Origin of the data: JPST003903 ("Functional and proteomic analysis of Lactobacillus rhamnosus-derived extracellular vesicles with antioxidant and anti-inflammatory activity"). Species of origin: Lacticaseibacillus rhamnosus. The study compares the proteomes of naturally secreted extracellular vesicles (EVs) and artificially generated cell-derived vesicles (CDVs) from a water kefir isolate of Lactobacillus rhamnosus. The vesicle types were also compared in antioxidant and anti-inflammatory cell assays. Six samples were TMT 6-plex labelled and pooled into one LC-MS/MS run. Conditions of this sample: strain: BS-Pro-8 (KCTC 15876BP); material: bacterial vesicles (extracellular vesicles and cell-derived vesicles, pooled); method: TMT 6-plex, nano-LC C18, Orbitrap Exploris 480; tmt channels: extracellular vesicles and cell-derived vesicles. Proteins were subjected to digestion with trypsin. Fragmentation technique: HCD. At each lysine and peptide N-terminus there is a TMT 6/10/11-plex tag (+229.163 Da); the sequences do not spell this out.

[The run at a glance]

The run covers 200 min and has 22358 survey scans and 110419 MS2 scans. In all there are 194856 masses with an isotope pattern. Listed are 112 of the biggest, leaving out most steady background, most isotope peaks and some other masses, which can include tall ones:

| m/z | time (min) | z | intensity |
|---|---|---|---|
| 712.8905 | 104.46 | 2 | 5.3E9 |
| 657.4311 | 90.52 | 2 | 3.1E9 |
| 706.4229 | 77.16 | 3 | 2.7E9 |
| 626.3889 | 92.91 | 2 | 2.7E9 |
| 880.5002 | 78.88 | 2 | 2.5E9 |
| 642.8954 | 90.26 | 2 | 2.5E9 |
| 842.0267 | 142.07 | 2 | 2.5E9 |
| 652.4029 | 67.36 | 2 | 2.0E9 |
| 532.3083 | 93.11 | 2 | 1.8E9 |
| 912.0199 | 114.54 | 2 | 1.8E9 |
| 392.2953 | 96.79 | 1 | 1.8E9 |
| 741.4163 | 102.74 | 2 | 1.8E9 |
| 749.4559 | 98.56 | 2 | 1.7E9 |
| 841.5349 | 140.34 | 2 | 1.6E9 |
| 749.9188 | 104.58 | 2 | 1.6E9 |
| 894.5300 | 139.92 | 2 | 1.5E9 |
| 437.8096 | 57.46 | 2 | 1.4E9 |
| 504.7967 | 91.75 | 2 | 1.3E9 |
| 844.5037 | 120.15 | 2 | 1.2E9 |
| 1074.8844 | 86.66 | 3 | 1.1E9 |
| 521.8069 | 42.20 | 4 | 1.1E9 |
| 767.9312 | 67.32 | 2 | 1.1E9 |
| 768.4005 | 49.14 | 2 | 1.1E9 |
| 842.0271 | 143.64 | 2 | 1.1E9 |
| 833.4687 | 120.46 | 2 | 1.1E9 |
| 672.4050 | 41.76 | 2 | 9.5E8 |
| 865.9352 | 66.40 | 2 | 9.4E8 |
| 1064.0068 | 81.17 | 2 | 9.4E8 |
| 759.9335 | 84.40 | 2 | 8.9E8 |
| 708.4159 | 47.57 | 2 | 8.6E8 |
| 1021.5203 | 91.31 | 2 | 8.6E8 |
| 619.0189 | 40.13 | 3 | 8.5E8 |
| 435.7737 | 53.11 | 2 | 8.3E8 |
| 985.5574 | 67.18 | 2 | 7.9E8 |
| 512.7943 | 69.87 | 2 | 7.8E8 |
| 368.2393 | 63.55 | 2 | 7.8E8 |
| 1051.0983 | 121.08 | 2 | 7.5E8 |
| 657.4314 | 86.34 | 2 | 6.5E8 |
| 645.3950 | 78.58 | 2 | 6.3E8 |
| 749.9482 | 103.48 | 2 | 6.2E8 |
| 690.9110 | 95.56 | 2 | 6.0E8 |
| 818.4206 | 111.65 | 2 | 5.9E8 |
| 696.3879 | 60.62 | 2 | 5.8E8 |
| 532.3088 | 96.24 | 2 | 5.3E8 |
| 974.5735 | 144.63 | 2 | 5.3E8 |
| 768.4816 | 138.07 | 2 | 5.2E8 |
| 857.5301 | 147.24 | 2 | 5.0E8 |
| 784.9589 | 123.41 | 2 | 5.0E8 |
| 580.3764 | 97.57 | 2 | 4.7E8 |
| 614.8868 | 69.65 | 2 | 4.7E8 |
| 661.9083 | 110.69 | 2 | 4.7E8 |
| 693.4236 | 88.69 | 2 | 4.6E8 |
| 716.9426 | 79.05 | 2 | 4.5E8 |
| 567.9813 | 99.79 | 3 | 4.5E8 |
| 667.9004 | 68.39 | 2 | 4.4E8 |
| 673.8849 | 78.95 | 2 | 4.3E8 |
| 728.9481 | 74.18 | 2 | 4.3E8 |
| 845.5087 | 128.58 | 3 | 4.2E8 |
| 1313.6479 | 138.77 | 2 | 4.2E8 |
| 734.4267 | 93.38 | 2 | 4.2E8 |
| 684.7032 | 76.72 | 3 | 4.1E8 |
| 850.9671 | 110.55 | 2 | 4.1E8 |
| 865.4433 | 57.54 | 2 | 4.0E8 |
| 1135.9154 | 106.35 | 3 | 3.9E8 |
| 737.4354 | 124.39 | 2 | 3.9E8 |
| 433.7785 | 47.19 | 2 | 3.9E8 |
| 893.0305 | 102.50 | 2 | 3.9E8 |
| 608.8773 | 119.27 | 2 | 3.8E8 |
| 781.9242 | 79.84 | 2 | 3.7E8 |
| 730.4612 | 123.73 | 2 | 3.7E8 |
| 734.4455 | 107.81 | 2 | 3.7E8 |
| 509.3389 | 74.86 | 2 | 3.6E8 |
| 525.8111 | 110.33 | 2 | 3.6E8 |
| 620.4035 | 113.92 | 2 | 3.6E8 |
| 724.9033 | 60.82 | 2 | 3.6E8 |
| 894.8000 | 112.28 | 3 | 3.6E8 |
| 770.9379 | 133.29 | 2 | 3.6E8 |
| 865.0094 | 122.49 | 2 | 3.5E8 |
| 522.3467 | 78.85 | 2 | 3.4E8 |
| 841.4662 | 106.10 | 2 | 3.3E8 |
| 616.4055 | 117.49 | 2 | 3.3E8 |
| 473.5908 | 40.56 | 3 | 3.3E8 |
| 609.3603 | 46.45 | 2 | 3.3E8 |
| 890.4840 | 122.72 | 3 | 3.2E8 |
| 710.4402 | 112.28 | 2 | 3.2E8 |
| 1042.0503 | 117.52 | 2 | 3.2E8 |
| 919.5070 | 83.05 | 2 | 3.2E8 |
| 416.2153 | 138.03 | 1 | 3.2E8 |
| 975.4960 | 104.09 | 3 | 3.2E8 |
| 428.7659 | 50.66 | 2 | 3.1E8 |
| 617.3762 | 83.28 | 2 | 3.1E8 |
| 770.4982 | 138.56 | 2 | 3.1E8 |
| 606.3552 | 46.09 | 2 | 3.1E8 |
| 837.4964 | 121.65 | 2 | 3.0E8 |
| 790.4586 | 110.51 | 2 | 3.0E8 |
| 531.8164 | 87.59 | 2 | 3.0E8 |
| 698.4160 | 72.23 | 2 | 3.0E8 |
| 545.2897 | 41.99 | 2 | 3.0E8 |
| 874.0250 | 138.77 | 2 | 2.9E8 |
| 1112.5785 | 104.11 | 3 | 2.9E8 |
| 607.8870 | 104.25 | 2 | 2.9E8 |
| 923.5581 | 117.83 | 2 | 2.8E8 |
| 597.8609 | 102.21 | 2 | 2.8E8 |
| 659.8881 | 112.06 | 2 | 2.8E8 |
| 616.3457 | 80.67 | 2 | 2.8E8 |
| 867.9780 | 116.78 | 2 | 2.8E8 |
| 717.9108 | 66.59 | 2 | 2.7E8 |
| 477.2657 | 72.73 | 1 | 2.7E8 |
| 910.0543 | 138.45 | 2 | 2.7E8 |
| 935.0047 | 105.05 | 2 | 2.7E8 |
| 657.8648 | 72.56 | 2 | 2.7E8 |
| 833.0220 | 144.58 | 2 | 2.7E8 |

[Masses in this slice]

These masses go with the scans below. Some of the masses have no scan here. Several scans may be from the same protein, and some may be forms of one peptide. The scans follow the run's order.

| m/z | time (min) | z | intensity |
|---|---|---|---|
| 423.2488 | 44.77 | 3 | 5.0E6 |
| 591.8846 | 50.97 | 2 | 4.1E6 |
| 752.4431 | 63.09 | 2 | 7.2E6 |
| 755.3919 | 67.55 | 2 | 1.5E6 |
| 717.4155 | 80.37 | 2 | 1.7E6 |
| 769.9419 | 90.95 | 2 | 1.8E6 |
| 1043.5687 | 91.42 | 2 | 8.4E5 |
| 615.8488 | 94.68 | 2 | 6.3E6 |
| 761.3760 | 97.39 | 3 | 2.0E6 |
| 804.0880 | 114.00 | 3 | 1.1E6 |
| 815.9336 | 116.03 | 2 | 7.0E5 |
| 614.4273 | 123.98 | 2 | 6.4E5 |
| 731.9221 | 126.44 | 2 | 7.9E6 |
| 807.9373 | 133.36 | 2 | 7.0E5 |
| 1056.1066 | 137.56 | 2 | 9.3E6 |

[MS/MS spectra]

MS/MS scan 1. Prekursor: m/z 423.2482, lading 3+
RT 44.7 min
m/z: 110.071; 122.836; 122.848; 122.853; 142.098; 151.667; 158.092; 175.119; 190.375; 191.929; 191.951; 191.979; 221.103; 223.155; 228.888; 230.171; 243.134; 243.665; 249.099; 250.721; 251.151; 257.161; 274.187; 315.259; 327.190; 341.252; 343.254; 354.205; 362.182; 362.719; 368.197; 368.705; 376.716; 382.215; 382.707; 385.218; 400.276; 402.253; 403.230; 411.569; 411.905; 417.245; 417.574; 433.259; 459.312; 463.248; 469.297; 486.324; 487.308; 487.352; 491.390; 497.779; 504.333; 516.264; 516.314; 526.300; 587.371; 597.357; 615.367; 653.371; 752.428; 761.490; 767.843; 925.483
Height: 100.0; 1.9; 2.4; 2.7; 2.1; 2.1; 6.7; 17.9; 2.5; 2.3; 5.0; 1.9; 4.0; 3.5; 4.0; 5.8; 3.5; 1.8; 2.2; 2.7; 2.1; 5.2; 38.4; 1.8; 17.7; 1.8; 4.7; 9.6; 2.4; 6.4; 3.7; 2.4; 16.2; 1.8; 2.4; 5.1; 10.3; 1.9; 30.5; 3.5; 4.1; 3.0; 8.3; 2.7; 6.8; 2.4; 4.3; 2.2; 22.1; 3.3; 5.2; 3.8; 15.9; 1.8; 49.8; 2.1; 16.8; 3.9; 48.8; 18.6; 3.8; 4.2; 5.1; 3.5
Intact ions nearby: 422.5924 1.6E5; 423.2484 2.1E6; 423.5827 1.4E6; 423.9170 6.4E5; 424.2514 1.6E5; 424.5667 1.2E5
Interpretation: LGSQHIEVR - 0.99
Protein: Phenylalanine--tRNA ligase beta subunit (pheT, A0AAP8LWK4)
Peak labels:
imm(H): 110.071
y1-NH3: 158.092
y1: 175.119
int HI-CO: 223.155
intact tag: 230.171
int IE: 243.134
int HI: 251.151
y2-NH3: 257.161
y2: 274.187
a1: 315.259
y5^2+: 327.190
b1: 343.254
b5^2+: 376.716
y6-H2O^2+: 382.215
y6-NH3^2+: 382.707
y3-H2O: 385.218
b2: 400.276
y3: 403.230
precursor-H2O^3+: 417.245
precursor-NH3^3+: 417.574
b6^2+: 433.259
a3: 459.312
y8^2+: 463.248
b3-H2O: 469.297
b3: 487.308
b7^2+: 497.779
y4: 516.314
a4: 587.371
b4-H2O: 597.357
b4: 615.367
y5: 653.371
b5: 752.428
y8: 925.483

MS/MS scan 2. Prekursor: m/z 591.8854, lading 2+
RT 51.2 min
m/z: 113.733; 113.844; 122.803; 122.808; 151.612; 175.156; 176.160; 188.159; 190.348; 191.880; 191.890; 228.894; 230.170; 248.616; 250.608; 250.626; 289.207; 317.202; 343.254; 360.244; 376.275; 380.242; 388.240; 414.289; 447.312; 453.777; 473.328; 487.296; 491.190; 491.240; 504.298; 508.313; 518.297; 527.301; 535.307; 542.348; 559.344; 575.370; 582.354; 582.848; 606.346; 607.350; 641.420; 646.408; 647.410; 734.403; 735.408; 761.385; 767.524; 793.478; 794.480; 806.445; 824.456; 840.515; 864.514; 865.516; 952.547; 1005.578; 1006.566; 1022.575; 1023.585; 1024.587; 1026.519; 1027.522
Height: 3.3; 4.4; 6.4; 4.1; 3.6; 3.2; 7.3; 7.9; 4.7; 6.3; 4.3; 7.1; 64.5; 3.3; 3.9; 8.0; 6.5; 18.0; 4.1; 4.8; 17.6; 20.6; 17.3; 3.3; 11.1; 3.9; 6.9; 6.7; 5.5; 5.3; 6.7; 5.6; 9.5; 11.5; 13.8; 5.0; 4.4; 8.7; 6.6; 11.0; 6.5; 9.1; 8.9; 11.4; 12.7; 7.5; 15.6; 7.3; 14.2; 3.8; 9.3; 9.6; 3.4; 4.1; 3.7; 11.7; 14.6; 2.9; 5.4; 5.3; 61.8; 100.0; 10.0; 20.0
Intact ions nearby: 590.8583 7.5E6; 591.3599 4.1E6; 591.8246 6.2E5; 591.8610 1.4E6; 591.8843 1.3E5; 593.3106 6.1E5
Interpretation: IAQPAPK - 0.90
Protein: Phenylalanine--tRNA ligase beta subunit (pheT, A0AAP8LWK4)
Peak labels:
intact tag: 230.170
b1: 343.254
y1: 376.275
b2: 414.289
y2: 473.328
b3: 542.348
y4: 641.420
y6: 840.515
Probably mixed in: SAFAQAK, charge 2, m/z 590.86; its peaks: b2 388.240, y2 447.312, b3 535.307, y3 575.370, b4 606.346, y4 646.408, b5 734.403, y5 793.478, y6 864.514

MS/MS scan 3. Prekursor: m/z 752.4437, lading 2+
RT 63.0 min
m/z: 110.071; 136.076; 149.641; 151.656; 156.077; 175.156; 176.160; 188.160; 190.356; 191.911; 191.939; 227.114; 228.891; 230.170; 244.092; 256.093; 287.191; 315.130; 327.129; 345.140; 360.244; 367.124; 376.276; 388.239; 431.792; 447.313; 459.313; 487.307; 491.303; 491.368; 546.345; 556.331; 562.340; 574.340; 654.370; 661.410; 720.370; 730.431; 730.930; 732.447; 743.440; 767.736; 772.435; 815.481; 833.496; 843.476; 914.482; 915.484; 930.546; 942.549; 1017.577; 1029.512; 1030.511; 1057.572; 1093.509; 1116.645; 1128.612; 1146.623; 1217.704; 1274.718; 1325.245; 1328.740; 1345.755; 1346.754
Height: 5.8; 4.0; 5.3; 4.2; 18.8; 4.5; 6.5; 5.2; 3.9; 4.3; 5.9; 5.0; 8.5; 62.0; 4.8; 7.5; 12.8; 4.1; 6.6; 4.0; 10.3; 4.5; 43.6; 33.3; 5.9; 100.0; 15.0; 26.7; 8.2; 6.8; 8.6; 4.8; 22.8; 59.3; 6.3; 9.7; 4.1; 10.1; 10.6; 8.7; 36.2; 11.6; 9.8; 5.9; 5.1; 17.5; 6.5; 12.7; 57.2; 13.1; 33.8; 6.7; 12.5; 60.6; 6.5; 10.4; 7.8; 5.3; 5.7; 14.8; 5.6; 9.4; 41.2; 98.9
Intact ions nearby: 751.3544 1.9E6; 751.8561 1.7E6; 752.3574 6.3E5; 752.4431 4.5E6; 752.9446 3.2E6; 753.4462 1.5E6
Interpretation: GTVSPTAVDAK - 0.99
Protein: Phenylalanine--tRNA ligase beta subunit (pheT, A0AAP8LWK4)
Peak labels:
intact tag: 230.170
b1: 287.191
a2: 360.244
y1: 376.276
b2: 388.239
y2: 447.313
a3: 459.313
b3: 487.307
a4: 546.345
b4-H2O: 556.331
y3: 562.340
b4: 574.340
y4: 661.410
y5: 732.447
precursor-H2O^2+: 743.440
b6: 772.435
y6-H2O: 815.481
y6: 833.496
b7: 843.476
y7: 930.546
b8: 942.549
y8: 1017.577
b9: 1057.572
y9: 1116.645
b10: 1128.612
y10: 1217.704

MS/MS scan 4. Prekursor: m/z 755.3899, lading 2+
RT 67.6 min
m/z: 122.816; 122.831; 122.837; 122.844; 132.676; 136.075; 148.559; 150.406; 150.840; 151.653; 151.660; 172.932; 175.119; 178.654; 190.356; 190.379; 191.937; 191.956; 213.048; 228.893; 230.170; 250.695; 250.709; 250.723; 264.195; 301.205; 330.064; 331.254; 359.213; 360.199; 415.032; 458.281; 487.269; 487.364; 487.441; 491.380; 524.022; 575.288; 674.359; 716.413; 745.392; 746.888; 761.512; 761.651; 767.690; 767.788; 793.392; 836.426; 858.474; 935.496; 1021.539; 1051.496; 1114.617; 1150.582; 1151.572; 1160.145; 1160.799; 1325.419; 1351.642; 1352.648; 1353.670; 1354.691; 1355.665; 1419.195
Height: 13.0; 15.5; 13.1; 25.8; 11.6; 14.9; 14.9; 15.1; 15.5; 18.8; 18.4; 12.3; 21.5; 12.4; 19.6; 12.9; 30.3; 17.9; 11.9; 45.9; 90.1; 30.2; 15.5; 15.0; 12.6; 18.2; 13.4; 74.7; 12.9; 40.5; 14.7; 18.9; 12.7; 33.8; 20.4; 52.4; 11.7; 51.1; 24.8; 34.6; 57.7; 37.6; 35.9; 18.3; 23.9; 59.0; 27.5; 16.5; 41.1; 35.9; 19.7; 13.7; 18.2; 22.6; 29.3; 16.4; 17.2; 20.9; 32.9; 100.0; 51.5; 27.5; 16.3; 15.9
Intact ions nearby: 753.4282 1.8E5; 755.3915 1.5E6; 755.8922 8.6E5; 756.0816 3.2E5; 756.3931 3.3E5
Interpretation: ETDVAIYEQGR - 0.99
Protein: Phenylalanine--tRNA ligase beta subunit (pheT, A0AAP8LWK4)
Peak labels:
imm(Y): 136.075
y1: 175.119
intact tag: 230.170
b1: 359.213
y3: 360.199
b3: 575.288
b4: 674.359
b5: 745.392
y7: 836.426
b6: 858.474
y8: 935.496
b7: 1021.539
b8: 1150.582
y10: 1151.572

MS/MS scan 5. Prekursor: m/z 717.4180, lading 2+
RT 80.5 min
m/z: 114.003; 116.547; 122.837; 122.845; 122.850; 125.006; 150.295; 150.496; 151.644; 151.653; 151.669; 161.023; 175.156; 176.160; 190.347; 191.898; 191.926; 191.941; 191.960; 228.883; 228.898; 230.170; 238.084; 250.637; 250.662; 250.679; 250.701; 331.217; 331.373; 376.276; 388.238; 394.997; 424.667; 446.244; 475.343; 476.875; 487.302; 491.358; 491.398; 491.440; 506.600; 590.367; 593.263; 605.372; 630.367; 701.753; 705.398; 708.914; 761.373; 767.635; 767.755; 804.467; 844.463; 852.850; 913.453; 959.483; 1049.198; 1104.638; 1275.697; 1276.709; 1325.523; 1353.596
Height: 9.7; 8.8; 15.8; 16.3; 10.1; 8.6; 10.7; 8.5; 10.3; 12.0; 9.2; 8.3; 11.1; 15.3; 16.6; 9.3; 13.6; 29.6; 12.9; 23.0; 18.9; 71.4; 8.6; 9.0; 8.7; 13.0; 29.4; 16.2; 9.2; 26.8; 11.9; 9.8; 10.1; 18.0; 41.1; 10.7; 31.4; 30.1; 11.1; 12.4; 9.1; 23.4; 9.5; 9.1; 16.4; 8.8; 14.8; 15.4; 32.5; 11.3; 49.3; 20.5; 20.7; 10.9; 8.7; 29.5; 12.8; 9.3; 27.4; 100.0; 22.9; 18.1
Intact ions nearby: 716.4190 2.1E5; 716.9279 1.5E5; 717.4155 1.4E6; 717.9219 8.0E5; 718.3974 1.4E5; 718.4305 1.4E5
Interpretation: TGIEVDDVK - 0.99
Protein: Phenylalanine--tRNA ligase beta subunit (pheT, A0AAP8LWK4)
Peak labels:
intact tag: 230.170
b1: 331.217
y1: 376.276
b2: 388.238
y2: 475.343
y3: 590.367
b4: 630.367
y4: 705.398
y5: 804.467
b6: 844.463
b7: 959.483

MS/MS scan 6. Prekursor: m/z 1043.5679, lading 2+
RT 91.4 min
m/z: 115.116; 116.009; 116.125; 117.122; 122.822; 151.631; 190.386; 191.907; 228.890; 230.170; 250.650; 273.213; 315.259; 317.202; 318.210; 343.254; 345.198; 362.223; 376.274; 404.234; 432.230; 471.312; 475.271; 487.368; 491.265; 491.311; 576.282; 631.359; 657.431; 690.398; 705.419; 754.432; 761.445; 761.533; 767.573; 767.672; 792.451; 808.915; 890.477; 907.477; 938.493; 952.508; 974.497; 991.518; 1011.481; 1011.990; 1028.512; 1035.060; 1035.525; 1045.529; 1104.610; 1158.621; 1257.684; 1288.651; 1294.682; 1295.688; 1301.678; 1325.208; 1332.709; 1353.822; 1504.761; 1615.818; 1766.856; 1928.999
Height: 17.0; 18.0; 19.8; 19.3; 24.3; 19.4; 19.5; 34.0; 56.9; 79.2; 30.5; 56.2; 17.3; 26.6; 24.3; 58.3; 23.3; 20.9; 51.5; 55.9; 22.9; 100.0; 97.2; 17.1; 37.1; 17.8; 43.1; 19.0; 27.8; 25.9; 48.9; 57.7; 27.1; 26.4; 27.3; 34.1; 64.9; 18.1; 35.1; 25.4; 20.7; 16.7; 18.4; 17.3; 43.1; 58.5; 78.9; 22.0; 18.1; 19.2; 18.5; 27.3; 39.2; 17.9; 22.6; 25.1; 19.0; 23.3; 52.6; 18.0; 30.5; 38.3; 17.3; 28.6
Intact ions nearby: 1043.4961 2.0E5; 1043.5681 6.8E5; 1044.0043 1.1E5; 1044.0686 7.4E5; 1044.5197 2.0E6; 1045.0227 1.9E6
Interpretation: LQPGEPTQVDSPMTK - 0.99
Protein: Phenylalanine--tRNA ligase beta subunit (pheT, A0AAP8LWK4)
Peak labels:
intact tag: 230.170
a1: 315.259
b1: 343.254
y1: 376.274
b2: 471.312
y4: 705.419
b5: 754.432
y5: 792.451
y6: 907.477
precursor-NH3^2+: 1035.060
b10: 1294.682
b10 M+1: 1295.688
y10: 1332.709
y13: 1615.818

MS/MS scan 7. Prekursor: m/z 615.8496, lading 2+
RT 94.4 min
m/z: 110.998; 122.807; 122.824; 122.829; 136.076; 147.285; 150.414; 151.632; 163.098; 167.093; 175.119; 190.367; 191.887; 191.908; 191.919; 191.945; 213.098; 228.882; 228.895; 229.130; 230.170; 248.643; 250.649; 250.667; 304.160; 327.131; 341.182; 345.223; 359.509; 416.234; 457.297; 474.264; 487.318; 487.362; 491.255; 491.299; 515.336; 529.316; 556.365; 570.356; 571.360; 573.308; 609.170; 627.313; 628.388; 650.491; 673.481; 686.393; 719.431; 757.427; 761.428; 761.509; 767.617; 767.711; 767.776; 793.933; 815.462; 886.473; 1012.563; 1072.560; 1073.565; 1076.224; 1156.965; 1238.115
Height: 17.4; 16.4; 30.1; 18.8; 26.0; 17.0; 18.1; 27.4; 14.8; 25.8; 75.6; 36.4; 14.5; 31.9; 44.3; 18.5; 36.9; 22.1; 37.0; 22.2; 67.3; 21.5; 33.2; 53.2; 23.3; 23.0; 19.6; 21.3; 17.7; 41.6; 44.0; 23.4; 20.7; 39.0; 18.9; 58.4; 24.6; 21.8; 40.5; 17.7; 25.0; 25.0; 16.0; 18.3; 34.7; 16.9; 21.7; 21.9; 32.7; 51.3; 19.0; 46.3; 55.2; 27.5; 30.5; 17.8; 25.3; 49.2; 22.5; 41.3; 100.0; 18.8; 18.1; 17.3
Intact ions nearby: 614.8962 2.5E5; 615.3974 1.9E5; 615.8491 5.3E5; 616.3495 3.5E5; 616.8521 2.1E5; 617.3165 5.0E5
Interpretation: ADLVEEVAR - 0.99
Protein: Phenylalanine--tRNA ligase beta subunit (pheT, A0AAP8LWK4)
Peak labels:
y1: 175.119
y2-NH3: 229.130
intact tag: 230.170
y3: 345.223
b2: 416.234
y4: 474.264
b3: 529.316
b4: 628.388
b5: 757.427
y7: 815.462
b6: 886.473

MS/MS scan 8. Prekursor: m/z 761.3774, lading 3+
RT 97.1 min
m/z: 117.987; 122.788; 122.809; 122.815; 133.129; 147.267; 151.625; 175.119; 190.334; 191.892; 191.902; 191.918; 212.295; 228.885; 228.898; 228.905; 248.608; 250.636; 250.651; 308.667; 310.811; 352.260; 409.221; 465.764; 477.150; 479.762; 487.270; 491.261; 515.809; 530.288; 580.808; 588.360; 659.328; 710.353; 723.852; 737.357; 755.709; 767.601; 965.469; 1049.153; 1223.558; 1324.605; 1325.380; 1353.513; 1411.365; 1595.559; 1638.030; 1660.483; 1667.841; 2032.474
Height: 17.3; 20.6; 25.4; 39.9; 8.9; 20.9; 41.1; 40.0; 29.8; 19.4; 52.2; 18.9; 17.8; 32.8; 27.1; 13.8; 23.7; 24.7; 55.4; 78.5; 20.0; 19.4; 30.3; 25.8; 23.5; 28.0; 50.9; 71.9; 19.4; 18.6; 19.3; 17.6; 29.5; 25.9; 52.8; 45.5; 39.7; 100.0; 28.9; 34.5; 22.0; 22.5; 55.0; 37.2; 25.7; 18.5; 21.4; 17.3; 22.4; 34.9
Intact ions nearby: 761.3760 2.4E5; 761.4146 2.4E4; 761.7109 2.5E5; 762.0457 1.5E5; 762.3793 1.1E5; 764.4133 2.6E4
Interpretation: RDDQTLTEEEVTQAFDR - 0.90
Protein: Phenylalanine--tRNA ligase beta subunit (pheT, A0AAP8LWK4)
Peak labels:
y1: 175.119
b3^2+: 308.667
b6^2+: 479.762
b7^2+: 530.288
b9^2+: 659.328
b10^2+: 723.852
y6: 737.357
y8: 965.469
y10: 1223.558
y11: 1324.605

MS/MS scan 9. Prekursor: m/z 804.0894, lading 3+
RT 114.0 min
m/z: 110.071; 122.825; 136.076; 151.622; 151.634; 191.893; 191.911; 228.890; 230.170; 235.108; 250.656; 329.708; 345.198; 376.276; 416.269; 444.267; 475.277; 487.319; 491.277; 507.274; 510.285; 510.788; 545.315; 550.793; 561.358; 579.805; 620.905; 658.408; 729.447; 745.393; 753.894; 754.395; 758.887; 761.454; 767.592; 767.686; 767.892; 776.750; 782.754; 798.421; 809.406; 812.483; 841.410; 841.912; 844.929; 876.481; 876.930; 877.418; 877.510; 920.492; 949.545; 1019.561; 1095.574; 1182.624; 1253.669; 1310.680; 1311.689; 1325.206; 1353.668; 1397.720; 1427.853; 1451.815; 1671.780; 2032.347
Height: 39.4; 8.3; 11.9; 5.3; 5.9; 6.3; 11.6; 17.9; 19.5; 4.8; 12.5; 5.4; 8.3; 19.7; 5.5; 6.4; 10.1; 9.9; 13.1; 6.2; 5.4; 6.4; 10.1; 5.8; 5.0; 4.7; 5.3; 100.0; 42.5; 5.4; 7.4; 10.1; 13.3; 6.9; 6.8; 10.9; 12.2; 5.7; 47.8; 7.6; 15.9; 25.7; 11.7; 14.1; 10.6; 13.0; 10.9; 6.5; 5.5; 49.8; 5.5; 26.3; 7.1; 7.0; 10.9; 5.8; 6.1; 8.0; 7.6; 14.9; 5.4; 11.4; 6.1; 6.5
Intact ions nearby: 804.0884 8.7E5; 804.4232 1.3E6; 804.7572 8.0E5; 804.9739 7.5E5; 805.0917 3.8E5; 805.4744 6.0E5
Interpretation: DVTLFDVYAGSHM[+15.9949]APGQK - 0.99
Protein: Phenylalanine--tRNA ligase beta subunit (pheT, A0AAP8LWK4)
Peak labels:
imm(H): 110.071
imm(Y): 136.076
intact tag: 230.170
int YA: 235.108
y4^2+: 329.708
b1: 345.198
y1: 376.276
a2: 416.269
b2: 444.267
y7-CH4SO^2+: 475.277
y7^2+: 507.274
b3: 545.315
y8^2+: 550.793
y3: 561.358
b4: 658.408
y5: 729.447
b12-H2O^2+: 758.887
b12^2+: 767.892
precursor-CH4SO^3+: 782.754
precursor-NH3^3+: 798.421
y6-CH4SO: 812.483
b13^2+: 841.410
b13^2+ M+1: 841.912
y6: 876.481
b14^2+: 876.930
b6: 920.492
y7-CH4SO: 949.545
b7: 1019.561
b8: 1182.624
b9: 1253.669
b10: 1310.680
b10 M+1: 1311.689
b11: 1397.720

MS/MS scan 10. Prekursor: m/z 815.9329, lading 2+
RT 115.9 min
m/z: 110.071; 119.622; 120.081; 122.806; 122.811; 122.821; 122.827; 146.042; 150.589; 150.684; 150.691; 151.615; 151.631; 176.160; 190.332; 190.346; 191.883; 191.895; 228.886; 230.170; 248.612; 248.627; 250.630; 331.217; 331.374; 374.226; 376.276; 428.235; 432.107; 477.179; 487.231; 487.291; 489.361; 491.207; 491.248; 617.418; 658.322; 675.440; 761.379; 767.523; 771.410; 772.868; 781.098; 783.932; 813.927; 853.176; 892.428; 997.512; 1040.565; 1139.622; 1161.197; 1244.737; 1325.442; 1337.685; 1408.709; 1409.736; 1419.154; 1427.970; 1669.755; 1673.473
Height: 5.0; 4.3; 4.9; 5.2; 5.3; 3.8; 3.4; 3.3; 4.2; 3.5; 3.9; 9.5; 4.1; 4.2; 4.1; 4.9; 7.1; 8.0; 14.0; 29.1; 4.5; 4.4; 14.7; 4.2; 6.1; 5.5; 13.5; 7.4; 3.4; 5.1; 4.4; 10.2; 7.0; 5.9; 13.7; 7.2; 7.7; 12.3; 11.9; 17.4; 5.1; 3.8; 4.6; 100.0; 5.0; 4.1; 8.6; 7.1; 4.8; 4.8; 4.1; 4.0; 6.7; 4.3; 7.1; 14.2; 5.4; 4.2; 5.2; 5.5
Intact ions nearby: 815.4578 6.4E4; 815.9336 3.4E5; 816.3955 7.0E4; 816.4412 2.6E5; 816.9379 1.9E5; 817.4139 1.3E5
Interpretation: M[+15.9949]DVSYDWLK - 0.90
Protein: Phenylalanine--tRNA ligase beta subunit (pheT, A0AAP8LWK4)
Peak labels:
intact tag: 230.170
y1: 376.276
b2-CH4SO: 428.235
y2: 489.361
y3: 675.440
precursor-CH4SO^2+: 783.932
b6-CH4SO: 892.428
y6: 1040.565
y7: 1139.622

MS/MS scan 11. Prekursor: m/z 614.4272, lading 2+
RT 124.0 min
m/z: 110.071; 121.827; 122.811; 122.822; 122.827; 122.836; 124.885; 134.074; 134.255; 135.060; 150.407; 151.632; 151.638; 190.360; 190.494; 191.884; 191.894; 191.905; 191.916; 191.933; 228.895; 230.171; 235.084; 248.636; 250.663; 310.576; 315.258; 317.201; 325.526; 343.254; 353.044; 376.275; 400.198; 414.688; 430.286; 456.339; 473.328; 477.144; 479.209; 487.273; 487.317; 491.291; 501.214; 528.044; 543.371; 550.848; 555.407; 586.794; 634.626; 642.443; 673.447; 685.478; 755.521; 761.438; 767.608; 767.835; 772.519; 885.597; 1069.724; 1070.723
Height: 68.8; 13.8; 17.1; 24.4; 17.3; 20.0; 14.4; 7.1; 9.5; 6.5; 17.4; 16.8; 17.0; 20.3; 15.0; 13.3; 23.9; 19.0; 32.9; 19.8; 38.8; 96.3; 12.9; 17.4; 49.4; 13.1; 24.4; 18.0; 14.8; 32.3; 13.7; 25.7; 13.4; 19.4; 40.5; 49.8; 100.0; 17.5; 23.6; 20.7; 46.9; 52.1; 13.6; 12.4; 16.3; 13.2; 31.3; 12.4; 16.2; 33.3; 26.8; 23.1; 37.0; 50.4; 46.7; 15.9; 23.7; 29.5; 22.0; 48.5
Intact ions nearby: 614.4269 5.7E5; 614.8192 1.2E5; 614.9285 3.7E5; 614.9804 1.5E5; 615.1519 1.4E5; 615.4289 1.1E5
Interpretation: LLVSLPK - 0.98
Protein: ABC transporter permease (BWR10_12835, A0AAX0K071)
Peak labels:
intact tag: 230.171
a1: 315.258
b1: 343.254
y1: 376.275
b2: 456.339
y2: 473.328
b3: 555.407
b4: 642.443
y4: 673.447
b5: 755.521
y5: 772.519
y6: 885.597

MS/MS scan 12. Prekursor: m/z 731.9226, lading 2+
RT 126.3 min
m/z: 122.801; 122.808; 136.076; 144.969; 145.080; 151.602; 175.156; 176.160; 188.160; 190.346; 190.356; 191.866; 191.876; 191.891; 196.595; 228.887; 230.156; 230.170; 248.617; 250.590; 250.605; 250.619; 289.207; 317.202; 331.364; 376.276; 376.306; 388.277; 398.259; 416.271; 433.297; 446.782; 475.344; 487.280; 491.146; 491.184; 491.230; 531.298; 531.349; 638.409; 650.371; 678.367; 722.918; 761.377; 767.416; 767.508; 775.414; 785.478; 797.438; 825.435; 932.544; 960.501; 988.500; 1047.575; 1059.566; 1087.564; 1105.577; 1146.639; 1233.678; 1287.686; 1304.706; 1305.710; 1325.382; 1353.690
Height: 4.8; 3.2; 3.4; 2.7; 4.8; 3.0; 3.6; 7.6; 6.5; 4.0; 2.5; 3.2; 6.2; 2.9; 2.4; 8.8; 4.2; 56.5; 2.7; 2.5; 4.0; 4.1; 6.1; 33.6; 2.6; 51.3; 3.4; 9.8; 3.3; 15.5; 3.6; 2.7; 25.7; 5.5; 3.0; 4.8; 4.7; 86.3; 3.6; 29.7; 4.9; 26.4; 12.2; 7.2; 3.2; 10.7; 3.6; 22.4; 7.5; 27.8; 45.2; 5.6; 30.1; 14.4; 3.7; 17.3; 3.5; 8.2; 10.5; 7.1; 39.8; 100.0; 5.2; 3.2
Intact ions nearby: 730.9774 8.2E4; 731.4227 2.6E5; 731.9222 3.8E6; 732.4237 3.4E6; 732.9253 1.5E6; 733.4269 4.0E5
Interpretation: SVDFFYVK - 0.99
Protein: Phenylalanine--tRNA ligase beta subunit (pheT, A0AAP8LWK4)
Peak labels:
imm(Y): 136.076
intact tag: 230.170
a1: 289.207
b1: 317.202
y1: 376.276
a2: 388.277
b2-H2O: 398.259
b2: 416.271
y2: 475.344
b3: 531.298
y3: 638.409
a4: 650.371
b4: 678.367
precursor-H2O^2+: 722.918
y4: 785.478
a5: 797.438
b5: 825.435
y5: 932.544
a6: 960.501
b6: 988.500
y6: 1047.575
a7: 1059.566
b7: 1087.564
y7: 1146.639

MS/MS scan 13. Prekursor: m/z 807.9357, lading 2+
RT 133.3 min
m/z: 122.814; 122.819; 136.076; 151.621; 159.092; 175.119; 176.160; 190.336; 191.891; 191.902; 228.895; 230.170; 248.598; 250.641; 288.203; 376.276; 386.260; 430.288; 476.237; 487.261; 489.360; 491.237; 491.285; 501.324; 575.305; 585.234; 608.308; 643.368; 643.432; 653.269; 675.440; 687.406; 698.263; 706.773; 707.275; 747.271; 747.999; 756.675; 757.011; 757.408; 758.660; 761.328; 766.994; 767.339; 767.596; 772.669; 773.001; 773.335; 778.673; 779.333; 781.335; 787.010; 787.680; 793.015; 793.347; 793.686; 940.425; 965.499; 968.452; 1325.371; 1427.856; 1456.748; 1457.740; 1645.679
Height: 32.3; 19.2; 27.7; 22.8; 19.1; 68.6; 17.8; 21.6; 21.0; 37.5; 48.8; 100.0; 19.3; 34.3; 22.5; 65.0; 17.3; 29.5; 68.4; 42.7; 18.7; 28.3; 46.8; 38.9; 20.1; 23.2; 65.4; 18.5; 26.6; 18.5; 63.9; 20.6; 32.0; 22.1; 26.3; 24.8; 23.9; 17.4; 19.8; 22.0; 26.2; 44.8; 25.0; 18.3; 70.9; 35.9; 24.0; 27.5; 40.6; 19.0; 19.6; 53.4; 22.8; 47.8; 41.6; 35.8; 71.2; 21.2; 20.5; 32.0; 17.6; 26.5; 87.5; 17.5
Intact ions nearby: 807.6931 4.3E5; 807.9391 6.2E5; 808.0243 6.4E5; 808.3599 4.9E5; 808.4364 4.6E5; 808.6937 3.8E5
Compared with scan 10, this peptide measures about 15.99 Da lighter. The peaks in common include scan 10's y1, y2 and y3.
Interpretation: MDVSYDWLK - 0.99
Protein: Phenylalanine--tRNA ligase beta subunit (pheT, A0AAP8LWK4)
Peak labels:
imm(Y): 136.076
imm(W): 159.092
intact tag: 230.170
y1: 376.276
b2: 476.237
y2: 489.360
b3: 575.305
y3: 675.440
b6: 940.425

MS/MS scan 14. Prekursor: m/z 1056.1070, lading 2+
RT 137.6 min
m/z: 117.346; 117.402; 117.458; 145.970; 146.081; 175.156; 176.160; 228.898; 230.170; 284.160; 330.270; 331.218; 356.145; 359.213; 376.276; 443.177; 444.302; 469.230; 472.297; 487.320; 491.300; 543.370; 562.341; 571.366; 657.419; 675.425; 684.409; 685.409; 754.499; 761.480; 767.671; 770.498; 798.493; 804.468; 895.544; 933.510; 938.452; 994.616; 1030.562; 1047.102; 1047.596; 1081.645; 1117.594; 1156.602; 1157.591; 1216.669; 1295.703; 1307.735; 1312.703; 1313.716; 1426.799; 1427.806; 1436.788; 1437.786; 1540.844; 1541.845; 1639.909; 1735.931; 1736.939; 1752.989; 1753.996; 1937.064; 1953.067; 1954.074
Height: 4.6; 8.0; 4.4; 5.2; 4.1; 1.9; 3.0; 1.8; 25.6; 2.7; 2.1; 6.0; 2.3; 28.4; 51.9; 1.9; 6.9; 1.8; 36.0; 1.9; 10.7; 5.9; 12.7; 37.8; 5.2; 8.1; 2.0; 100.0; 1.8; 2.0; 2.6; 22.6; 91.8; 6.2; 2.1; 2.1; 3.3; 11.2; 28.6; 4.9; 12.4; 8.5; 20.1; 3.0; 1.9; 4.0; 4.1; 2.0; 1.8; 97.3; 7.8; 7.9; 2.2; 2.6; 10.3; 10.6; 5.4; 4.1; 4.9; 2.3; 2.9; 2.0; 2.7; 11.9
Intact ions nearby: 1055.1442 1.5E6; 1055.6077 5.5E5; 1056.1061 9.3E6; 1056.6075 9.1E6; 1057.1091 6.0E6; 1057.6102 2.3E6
Interpretation: ELVNIPVSPEELADK - 0.99
Protein: Phenylalanine--tRNA ligase beta subunit (pheT, A0AAP8LWK4)
Peak labels:
intact tag: 230.170
int PVS: 284.160
a1: 331.218
int PEE: 356.145
b1: 359.213
y1: 376.276
int SPEE: 443.177
a2: 444.302
int PEEL: 469.230
b2: 472.297
y2: 491.300
a3: 543.370
y3: 562.341
b3: 571.366
y4-H2O: 657.419
y4: 675.425
b4: 685.409
a5: 770.498
b5: 798.493
y5: 804.468
b6: 895.544
y6: 933.510
b7: 994.616
y7: 1030.562
precursor-H2O^2+: 1047.102
precursor-NH3^2+: 1047.596
b8: 1081.645
y8: 1117.594
y9: 1216.669
y10-H2O: 1295.703
b10: 1307.735
y10: 1313.716
y11: 1426.799
y11 M+1: 1427.806
b11: 1436.788
b11 M+1: 1437.786
y12: 1540.844
y12 M+1: 1541.845
y13: 1639.909
b14: 1735.931
b14 M+1: 1736.939
y14: 1752.989
y14 M+1: 1753.996

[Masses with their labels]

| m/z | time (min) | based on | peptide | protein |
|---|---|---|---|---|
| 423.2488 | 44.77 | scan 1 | LGSQHIEVR | pheT |
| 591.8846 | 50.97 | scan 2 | IAQPAPK | pheT |
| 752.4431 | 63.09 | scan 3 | GTVSPTAVDAK | pheT |
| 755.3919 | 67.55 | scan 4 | ETDVAIYEQGR | pheT |
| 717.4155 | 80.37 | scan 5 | TGIEVDDVK | pheT |
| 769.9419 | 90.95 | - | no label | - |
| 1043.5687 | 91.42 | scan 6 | LQPGEPTQVDSPMTK | pheT |
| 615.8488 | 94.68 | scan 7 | ADLVEEVAR | pheT |
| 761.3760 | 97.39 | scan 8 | RDDQTLTEEEVTQAFDR | pheT |
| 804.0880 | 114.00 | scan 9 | DVTLFDVYAGSHM[+15.9949]APGQK | pheT |
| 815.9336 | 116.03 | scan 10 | M[+15.9949]DVSYDWLK | pheT |
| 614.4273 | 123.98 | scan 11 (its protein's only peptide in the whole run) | LLVSLPK | ABC transporter permease (A0AAX0K071) (rests on one peptide) |
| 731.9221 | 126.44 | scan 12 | SVDFFYVK | pheT |
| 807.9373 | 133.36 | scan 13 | MDVSYDWLK | pheT |
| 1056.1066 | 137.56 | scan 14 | ELVNIPVSPEELADK | pheT |

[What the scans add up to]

- Scans 1, 2, 3, 4, 5, 6, 7, 8, 9, 10, 12, 13 and 14: 12 peptides of Phenylalanine--tRNA ligase beta subunit (pheT, A0AAP8LWK4). These scans cover residues 1-24, 28-36, 279-287, 399-409, 466-474, 533-547, 572-582, 618-625, 705-711, 746-763 and 773-789 of its 803 residues.